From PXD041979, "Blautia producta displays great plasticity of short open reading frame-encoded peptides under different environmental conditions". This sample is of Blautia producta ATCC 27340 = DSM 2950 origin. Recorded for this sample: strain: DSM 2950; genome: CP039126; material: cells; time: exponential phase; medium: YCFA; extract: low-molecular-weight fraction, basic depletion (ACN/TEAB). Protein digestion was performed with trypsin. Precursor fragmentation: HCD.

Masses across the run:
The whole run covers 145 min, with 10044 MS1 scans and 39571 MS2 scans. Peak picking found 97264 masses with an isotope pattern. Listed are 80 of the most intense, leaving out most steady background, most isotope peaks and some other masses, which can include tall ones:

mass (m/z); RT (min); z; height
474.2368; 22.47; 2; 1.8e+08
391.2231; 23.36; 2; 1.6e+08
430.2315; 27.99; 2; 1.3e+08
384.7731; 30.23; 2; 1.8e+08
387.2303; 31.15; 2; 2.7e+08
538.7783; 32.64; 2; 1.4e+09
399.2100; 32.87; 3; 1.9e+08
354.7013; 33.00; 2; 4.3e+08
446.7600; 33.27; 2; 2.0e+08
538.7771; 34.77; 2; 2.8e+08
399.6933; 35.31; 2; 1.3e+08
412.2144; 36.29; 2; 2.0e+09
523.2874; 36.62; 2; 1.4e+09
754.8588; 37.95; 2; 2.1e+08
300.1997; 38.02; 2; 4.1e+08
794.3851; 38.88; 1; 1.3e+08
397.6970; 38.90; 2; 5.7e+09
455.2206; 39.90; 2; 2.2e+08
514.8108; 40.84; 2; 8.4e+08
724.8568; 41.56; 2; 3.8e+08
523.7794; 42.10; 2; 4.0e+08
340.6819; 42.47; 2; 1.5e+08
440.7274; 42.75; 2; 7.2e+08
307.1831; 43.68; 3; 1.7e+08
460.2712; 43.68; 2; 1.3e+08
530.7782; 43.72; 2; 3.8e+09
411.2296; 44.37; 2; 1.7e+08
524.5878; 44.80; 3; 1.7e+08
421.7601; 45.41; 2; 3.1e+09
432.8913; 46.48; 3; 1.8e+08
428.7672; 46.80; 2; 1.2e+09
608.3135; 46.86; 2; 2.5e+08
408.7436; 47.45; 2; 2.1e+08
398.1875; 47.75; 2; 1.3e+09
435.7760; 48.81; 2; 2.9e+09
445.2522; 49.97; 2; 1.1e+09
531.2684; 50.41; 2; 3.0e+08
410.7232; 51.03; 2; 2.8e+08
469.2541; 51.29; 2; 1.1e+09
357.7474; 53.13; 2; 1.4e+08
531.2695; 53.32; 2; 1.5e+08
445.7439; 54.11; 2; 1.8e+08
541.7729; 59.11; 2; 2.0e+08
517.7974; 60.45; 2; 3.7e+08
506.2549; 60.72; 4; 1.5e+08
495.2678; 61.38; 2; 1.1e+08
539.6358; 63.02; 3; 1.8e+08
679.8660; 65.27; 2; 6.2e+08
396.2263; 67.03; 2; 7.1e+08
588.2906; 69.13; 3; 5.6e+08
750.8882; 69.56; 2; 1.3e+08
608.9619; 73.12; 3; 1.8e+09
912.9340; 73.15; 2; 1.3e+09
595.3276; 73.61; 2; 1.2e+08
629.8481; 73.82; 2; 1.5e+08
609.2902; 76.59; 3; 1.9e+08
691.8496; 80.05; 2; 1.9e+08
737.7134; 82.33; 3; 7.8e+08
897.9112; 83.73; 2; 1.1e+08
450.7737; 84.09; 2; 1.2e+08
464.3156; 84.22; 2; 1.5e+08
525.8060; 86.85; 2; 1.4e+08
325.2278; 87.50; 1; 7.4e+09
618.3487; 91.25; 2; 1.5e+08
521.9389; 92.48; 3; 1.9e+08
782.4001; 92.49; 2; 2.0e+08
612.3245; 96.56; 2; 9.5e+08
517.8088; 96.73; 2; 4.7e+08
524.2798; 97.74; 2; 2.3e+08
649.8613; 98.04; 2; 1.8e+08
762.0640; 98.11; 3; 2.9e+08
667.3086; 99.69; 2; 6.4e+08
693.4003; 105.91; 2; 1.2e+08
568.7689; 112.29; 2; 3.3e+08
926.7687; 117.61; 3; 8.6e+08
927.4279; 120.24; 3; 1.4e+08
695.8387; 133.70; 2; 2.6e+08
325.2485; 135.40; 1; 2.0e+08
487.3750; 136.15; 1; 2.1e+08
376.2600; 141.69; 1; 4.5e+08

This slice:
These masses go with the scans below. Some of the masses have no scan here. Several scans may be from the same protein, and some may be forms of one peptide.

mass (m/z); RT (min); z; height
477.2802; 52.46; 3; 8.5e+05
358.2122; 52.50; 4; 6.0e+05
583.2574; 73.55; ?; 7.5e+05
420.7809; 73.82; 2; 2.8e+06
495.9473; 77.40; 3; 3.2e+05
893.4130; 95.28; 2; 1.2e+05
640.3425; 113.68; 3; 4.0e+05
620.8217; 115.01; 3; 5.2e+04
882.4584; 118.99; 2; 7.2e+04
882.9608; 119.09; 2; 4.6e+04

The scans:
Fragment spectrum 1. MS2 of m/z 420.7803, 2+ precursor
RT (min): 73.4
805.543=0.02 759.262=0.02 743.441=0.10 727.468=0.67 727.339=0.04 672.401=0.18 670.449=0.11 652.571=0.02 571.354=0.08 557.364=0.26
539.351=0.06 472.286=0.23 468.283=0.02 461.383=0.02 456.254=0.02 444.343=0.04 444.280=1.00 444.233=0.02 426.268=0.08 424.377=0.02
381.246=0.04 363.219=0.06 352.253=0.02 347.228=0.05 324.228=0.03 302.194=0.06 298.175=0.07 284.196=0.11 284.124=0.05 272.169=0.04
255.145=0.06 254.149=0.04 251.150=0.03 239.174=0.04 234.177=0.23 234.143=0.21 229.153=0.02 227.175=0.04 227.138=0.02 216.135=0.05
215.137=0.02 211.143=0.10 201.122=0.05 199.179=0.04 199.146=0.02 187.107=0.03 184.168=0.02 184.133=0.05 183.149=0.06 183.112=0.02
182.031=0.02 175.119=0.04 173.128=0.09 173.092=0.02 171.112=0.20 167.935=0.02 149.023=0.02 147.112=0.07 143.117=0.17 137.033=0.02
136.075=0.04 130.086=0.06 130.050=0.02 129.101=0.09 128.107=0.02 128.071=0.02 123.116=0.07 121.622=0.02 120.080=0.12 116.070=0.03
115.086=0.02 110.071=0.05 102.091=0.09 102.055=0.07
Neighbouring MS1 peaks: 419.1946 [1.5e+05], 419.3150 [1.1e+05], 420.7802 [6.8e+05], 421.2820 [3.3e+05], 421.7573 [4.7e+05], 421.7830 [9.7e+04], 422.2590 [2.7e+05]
Labelled peaks: 147.112 -> y1 | 234.143 -> y2 | 347.228 -> y3 | 444.280 -> y4 | 557.364 -> y5 | 670.449 -> y6 | 727.468 -> y7 | 171.112 -> b2 | 284.196 -> b3 | 129.101 -> y1-H2O | 130.086 -> y1-NH3 | 216.135 -> y2-H2O | 426.268 -> y4-H2O | 539.351 -> y5-H2O | 143.117 -> a2 | 173.128 -> int(LS-CO) | 183.112 -> int(LS-H2O) | 183.149 -> int(LP-CO) | 199.179 -> int(IL-CO) | 201.122 -> int(LS) | 211.143 -> int(LP) | 227.175 -> int(IL) | 298.175 -> int(PLS) | 324.228 -> int(ILP) | 381.246 -> int(GILP)
Candidate sequences:
1. IGILPLSK, probability 0.99
Source protein: Glycine--tRNA ligase (glyQS, A0ABX6JF30)

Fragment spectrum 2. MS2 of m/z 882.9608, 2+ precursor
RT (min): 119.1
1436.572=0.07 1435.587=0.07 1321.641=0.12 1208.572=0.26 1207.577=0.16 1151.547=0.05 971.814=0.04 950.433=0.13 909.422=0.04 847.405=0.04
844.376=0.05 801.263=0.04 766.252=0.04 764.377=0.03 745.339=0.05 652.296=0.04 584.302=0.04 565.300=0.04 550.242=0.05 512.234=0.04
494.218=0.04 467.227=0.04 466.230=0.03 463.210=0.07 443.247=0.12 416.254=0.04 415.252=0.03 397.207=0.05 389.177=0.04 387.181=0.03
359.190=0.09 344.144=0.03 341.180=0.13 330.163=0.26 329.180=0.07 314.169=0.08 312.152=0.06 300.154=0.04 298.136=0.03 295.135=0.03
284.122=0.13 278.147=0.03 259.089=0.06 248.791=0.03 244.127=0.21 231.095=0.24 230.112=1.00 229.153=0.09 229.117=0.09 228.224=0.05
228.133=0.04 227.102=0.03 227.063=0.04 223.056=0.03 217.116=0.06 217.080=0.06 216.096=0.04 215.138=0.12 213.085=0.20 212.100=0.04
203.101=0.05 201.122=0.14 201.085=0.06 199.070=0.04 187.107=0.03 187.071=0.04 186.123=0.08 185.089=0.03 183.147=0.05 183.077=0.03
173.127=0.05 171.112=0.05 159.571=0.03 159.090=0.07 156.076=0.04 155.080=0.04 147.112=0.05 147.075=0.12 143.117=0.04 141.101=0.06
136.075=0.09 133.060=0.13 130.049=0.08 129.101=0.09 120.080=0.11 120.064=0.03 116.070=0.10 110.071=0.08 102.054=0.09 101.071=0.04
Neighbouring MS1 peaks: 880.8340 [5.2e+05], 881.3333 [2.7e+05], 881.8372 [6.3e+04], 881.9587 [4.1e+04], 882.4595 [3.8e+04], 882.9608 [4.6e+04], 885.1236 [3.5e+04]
Labelled peaks: 147.112 -> y1 | 463.210 -> y5 | 550.242 -> y6 | 764.377 -> y8 | 950.433 -> y10 | 1207.577 -> y13 | 215.138 -> b2 | 330.163 -> b3 | 443.247 -> b4 | 129.101 -> y1-H2O | 244.127 -> y2-H2O | 312.152 -> b3-H2O | 415.252 -> a4 | 1208.572 -> y13 isotope
Candidate sequences:
1. LTDLLGSLADLTSGSGDK via the M+2 peak, probability 0.99
Source protein: F420-0--gamma-glutamyl ligase (GXM18_10385, A0ABX6J6Y8)

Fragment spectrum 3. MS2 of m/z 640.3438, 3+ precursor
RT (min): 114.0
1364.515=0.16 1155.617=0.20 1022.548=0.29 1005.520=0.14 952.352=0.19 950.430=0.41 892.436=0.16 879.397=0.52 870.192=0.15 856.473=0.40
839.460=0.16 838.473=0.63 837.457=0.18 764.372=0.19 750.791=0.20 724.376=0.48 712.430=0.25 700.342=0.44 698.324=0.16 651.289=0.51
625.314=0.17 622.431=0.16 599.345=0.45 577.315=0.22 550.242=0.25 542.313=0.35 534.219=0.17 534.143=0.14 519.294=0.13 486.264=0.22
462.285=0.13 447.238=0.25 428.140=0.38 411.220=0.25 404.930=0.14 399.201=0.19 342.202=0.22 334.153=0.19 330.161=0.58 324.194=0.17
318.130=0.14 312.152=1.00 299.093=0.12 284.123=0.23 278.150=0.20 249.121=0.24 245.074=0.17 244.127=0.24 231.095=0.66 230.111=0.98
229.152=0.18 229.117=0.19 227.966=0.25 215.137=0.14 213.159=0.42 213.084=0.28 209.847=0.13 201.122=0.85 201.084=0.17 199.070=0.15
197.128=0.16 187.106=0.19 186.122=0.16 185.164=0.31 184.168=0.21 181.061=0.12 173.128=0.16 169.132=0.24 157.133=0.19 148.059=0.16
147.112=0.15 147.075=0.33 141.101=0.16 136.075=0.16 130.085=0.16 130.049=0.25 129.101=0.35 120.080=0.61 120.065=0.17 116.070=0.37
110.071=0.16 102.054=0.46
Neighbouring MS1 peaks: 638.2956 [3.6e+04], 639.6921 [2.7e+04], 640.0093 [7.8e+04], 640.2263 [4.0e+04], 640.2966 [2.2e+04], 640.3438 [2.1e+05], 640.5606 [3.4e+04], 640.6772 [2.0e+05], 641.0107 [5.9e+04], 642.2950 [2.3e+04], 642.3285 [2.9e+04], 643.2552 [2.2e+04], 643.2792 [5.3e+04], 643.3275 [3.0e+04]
Labelled peaks: 147.112 -> y1 | 550.242 -> y6 | 651.289 -> y7 | 764.372 -> y8 | 879.397 -> y9 | 950.430 -> y10 | 186.122 -> b3++ | 486.264 -> b4 | 599.345 -> b5 | 712.430 -> b6 | 856.473 -> b8 | 1155.617 -> b11 | 129.101 -> y1-H2O | 130.085 -> y1-NH3 | 244.127 -> y2-H2O | 838.473 -> b8-H2O | 839.460 -> b8-NH3 | 312.152 -> int(LTD-H2O) | 330.161 -> int(LTD) | 342.202 -> int(DLL)
Candidate sequences:
1. RLTDLLGSLADLTSGSGDK, probability 0.99
Source protein: F420-0--gamma-glutamyl ligase (GXM18_10385, A0ABX6J6Y8)

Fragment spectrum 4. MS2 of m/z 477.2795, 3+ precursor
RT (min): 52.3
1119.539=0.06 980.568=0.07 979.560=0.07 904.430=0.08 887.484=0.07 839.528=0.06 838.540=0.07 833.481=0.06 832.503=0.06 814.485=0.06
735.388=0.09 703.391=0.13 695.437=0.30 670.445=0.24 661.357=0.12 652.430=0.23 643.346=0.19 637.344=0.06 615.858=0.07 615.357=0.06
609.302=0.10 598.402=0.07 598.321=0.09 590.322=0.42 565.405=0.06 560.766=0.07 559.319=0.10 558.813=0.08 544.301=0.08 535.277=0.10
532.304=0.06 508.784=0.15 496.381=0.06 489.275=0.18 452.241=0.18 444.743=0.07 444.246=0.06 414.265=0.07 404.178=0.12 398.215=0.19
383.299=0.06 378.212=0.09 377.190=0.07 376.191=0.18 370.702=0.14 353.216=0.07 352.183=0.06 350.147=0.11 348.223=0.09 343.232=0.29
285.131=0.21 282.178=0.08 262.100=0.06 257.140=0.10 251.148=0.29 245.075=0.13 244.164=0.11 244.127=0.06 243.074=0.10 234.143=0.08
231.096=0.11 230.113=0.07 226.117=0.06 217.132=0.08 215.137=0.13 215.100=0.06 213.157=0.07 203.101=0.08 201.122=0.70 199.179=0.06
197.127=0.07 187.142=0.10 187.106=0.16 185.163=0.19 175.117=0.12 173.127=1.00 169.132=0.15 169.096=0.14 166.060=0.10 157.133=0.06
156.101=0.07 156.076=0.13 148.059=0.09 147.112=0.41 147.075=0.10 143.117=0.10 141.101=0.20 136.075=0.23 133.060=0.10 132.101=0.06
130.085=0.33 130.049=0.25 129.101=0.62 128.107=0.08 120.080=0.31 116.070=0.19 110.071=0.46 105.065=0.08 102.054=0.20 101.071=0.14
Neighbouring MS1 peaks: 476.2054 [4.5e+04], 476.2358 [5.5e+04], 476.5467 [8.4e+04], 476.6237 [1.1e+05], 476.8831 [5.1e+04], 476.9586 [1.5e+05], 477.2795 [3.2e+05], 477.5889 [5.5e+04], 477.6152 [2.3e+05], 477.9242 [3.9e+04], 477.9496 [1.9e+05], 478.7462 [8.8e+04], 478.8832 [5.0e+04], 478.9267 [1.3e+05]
Labelled peaks: 147.112 -> y1 | 343.232 -> y3 | 414.265 -> y4 | 695.437 -> y7 | 348.223 -> y7++ | 832.503 -> y8 | 979.560 -> y9 | 558.813 -> y10++ | 615.357 -> y11++ | 201.122 -> b2 | 598.321 -> b5 | 735.388 -> b6 | 452.241 -> b8++ | 508.784 -> b9++ | 544.301 -> b10++ | 129.101 -> y1-H2O | 130.085 -> y1-NH3 | 217.132 -> b4-H2O++ | 173.127 -> a2 | 282.178 -> int(PAL) | 353.216 -> int(PALA) | 398.215 -> int(LHF) | 535.277 -> int(LHFH) | 110.071 -> H immonium | 120.080 -> F immonium | 559.319 -> y10++ isotope | 615.858 -> y11++ isotope | 980.568 -> y9 isotope
Candidate sequences:
1. TVLHFHPALAPVK, probability 0.90
Source protein: Glycine--tRNA ligase (glyQS, A0ABX6JF30)

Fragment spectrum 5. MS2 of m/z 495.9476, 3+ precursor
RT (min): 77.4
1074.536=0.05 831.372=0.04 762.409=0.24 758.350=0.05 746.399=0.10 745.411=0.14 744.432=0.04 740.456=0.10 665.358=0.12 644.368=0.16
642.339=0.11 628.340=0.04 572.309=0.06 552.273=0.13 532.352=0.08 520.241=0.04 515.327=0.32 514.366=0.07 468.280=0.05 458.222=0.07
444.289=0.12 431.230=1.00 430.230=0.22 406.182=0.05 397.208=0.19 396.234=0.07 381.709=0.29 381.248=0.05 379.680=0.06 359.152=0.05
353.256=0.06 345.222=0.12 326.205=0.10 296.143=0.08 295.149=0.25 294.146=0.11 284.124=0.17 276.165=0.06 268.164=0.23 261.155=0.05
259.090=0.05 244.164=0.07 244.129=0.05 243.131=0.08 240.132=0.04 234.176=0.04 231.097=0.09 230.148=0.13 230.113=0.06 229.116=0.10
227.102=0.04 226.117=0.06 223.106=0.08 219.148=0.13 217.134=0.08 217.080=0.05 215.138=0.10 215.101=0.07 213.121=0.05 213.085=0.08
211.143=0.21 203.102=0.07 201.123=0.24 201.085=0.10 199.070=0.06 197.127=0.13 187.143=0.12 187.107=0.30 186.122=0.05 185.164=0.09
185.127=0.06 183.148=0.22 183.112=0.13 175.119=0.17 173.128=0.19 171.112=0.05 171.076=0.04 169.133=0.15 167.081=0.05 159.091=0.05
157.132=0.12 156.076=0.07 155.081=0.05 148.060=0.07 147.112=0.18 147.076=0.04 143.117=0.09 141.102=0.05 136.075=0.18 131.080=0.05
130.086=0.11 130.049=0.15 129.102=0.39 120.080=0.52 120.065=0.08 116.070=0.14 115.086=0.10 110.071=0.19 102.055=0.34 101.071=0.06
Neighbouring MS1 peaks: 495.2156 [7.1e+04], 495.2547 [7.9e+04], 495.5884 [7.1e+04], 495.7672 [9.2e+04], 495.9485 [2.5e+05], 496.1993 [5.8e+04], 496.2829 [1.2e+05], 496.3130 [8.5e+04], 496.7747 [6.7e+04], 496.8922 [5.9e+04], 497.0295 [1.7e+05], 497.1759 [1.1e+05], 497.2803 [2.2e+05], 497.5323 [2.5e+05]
Labelled peaks: 175.119 -> y1 | 345.222 -> y3 | 444.289 -> y4 | 515.327 -> y5 | 644.368 -> y6 | 745.411 -> y7 | 244.129 -> b2 | 359.152 -> b3 | 458.222 -> b4 | 642.339 -> b6 | 226.117 -> b2-H2O | 227.102 -> b2-NH3 | 171.076 -> b3-H2O++ | 430.230 -> a4 | 102.055 -> E immonium
Candidate sequences:
1. DKDVIAVTEAVVAR, probability 0.90
Source protein: F420-0--gamma-glutamyl ligase (GXM18_10385, A0ABX6J6Y8)

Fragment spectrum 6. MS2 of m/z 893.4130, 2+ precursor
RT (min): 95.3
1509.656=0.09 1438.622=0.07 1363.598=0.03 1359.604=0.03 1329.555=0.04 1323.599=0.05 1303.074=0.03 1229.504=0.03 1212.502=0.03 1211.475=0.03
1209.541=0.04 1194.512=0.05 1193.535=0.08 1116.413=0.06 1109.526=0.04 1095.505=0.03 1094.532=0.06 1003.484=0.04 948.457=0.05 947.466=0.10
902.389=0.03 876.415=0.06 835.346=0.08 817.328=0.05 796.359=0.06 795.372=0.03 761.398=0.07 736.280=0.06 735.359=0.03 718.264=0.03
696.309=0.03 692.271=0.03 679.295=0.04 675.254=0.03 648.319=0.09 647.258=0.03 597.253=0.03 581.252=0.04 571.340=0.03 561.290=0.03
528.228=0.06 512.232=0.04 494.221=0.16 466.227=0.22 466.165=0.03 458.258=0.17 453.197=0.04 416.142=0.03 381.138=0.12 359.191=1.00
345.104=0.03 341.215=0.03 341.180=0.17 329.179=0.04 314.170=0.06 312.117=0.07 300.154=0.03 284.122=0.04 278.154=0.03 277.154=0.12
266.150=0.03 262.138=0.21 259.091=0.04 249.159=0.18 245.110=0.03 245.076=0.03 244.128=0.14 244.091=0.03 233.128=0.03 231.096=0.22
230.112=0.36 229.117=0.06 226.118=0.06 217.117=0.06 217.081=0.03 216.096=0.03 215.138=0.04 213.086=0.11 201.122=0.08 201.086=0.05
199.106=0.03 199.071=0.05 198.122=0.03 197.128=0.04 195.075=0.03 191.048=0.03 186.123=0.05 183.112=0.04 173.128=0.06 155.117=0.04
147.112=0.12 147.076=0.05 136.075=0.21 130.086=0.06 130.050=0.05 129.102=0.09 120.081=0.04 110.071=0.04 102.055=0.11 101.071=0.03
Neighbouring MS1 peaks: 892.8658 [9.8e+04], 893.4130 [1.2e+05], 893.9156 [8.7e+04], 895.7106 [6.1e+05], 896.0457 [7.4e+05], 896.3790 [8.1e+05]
Labelled peaks: 147.112 -> y1 | 561.290 -> y5 | 648.319 -> y6 | 761.398 -> y7 | 876.415 -> y8 | 947.466 -> y9 | 1094.532 -> y10 | 1209.541 -> y11 | 1323.599 -> y12 | 1438.622 -> y13 | 1509.656 -> y14 | 277.154 -> b2 | 129.102 -> y1-H2O | 130.086 -> y1-NH3 | 675.254 -> b6-NH3 | 249.159 -> a2 | 102.055 -> E immonium | 120.081 -> F immonium | 136.075 -> Y immonium
Candidate sequences:
1. YLADNDFADLSGDELK, probability 0.99
Source protein: F420-0--gamma-glutamyl ligase (GXM18_10385, A0ABX6J6Y8)

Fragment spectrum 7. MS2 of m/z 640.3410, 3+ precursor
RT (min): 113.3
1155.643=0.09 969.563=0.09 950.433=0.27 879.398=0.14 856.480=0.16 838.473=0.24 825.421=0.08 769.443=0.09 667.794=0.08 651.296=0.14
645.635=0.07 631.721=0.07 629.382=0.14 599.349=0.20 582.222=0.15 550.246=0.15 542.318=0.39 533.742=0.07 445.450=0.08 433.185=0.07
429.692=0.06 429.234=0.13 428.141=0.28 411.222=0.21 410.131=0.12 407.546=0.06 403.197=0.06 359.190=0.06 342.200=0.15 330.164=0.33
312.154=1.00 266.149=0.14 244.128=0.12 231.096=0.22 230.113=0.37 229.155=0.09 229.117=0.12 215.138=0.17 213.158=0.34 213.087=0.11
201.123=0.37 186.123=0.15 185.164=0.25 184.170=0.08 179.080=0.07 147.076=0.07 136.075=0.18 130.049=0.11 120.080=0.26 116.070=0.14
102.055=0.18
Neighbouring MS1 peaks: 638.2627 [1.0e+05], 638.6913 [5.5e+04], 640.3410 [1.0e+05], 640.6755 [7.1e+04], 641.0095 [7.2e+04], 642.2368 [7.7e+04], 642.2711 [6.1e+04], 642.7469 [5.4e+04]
The same precursor as scan 3. Shared peaks include that scan's b3++, b5, b8, y6, y7, y9 and y10.
Labelled peaks: 550.246 -> y6 | 651.296 -> y7 | 879.398 -> y9 | 950.433 -> y10 | 825.421 -> y17++ | 186.123 -> b3++ | 599.349 -> b5 | 769.443 -> b7 | 856.480 -> b8 | 969.563 -> b9 | 1155.643 -> b11 | 244.128 -> y2-H2O | 838.473 -> b8-H2O | 312.154 -> int(LTD-H2O) | 330.164 -> int(LTD) | 342.200 -> int(DLL) | 359.190 -> int(LTSG)
Candidate sequences:
1. RLTDLLGSLADLTSGSGDK, probability 0.99
Source protein: F420-0--gamma-glutamyl ligase (GXM18_10385, A0ABX6J6Y8)

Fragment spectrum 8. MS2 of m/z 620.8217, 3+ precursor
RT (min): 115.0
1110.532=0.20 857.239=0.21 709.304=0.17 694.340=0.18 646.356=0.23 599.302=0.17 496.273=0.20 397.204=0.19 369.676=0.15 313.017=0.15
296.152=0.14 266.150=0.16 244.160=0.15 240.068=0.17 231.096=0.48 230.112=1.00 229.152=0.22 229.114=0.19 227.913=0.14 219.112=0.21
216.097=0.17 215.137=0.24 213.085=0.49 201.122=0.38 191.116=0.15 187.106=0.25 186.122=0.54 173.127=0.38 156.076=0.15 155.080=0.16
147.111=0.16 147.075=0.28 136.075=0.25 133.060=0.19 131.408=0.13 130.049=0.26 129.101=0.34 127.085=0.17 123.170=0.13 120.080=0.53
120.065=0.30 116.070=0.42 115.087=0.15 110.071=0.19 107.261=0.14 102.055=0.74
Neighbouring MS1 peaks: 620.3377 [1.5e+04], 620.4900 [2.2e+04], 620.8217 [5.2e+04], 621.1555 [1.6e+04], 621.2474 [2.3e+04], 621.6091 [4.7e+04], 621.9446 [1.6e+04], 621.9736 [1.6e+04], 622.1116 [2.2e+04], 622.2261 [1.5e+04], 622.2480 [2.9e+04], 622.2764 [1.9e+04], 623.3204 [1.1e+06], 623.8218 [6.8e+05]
Labelled peaks: -
Candidate sequences: not identified

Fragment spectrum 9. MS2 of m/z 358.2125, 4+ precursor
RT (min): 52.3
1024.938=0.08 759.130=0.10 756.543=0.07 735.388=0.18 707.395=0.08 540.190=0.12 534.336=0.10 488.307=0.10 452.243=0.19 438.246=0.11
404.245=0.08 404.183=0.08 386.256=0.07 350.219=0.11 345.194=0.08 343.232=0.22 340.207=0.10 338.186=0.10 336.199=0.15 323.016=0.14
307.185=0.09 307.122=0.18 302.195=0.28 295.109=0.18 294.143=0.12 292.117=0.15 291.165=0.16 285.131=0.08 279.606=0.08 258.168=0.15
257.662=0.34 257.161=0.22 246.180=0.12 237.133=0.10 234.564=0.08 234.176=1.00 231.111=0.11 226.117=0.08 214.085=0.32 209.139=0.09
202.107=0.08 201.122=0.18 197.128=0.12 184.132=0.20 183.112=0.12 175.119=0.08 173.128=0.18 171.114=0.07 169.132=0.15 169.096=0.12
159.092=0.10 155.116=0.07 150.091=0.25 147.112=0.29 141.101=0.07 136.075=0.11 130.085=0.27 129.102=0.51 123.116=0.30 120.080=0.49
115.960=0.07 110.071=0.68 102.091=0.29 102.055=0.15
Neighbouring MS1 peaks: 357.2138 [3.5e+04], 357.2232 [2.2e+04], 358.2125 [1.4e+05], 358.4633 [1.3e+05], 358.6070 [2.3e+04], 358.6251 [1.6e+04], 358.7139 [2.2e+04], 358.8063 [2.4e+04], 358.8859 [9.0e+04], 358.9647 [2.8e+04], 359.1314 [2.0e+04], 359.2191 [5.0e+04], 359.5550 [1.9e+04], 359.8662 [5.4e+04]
Same neutral mass as scan 4, at another charge and at about the same time. Shared peaks include scan 4's b2, b6, b8++, y1 and y3.
Labelled peaks: 147.112 -> y1 | 246.180 -> y2 | 343.232 -> y3 | 201.122 -> b2 | 735.388 -> b6 | 452.243 -> b8++ | 129.102 -> y1-H2O | 130.085 -> y1-NH3 | 183.112 -> b2-H2O | 173.128 -> a2 | 707.395 -> a6 | 350.219 -> int(VLH) | 110.071 -> H immonium | 120.080 -> F immonium
Candidate sequences:
1. TVLHFHPALAPVK, probability 0.99
Source protein: Glycine--tRNA ligase (glyQS, A0ABX6JF30)

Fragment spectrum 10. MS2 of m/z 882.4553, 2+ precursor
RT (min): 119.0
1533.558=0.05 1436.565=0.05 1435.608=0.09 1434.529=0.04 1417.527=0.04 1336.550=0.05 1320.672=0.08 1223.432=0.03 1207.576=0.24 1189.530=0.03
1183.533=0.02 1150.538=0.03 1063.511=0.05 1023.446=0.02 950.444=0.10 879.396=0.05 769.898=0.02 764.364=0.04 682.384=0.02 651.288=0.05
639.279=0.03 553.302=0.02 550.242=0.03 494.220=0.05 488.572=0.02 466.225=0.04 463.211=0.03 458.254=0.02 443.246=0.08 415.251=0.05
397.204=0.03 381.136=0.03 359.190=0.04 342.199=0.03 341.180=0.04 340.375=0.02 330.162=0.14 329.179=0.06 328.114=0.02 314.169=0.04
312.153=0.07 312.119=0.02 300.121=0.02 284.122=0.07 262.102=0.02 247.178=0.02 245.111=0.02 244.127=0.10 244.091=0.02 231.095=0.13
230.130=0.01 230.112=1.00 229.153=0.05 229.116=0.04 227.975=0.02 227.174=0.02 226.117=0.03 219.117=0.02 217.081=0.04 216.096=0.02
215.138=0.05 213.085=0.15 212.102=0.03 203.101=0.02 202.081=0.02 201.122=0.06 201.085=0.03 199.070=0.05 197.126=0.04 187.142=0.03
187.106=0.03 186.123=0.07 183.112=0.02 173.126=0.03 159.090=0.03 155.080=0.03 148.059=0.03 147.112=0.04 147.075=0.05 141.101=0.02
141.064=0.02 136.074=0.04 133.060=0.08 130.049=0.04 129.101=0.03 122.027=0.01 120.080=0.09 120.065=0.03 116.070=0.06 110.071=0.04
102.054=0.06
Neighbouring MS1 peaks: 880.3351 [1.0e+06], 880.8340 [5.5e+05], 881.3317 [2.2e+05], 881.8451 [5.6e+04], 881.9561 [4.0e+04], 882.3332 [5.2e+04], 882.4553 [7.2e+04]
Labelled peaks: 147.112 -> y1 | 463.211 -> y5 | 550.242 -> y6 | 651.288 -> y7 | 764.364 -> y8 | 879.396 -> y9 | 950.444 -> y10 | 1063.511 -> y11 | 1150.538 -> y12 | 1207.576 -> y13 | 1320.672 -> y14 | 215.138 -> b2 | 330.162 -> b3 | 443.246 -> b4 | 129.101 -> y1-H2O | 244.127 -> y2-H2O | 245.111 -> y2-NH3 | 197.126 -> b2-H2O | 312.153 -> b3-H2O | 682.384 -> b7-H2O | 187.142 -> a2 | 415.251 -> a4 | 202.081 -> int(GSG) | 329.179 -> int(GSLA) | 342.199 -> int(DLL) | 359.190 -> int(LTSG)
Candidate sequences:
1. LTDLLGSLADLTSGSGDK via the M+1 peak, probability 0.99
Source protein: F420-0--gamma-glutamyl ligase (GXM18_10385, A0ABX6J6Y8)

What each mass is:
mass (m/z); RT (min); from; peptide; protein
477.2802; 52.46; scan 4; TVLHFHPALAPVK; glyQS
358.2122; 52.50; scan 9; TVLHFHPALAPVK; glyQS
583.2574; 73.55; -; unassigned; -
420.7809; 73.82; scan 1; IGILPLSK; glyQS
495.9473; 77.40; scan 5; DKDVIAVTEAVVAR; F420-0--gamma-glutamyl ligase (A0ABX6J6Y8)
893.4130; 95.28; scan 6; YLADNDFADLSGDELK; F420-0--gamma-glutamyl ligase (A0ABX6J6Y8)
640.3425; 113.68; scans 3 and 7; RLTDLLGSLADLTSGSGDK; F420-0--gamma-glutamyl ligase (A0ABX6J6Y8)
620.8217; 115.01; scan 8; unassigned; -
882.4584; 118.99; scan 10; LTDLLGSLADLTSGSGDK via the M+1 peak; F420-0--gamma-glutamyl ligase (A0ABX6J6Y8)
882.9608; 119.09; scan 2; LTDLLGSLADLTSGSGDK via the M+2 peak; F420-0--gamma-glutamyl ligase (A0ABX6J6Y8)

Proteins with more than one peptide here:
- Scans 1, 4 and 9: 2 peptides of Glycine--tRNA ligase (glyQS, A0ABX6JF30). These scans cover residues 361-381 of its 464 residues.
- Scans 2, 3, 5, 6, 7 and 10: 4 peptides of F420-0--gamma-glutamyl ligase (GXM18_10385, A0ABX6J6Y8). These scans cover residues 44-57, 320-335 and 365-383 of its 400 residues.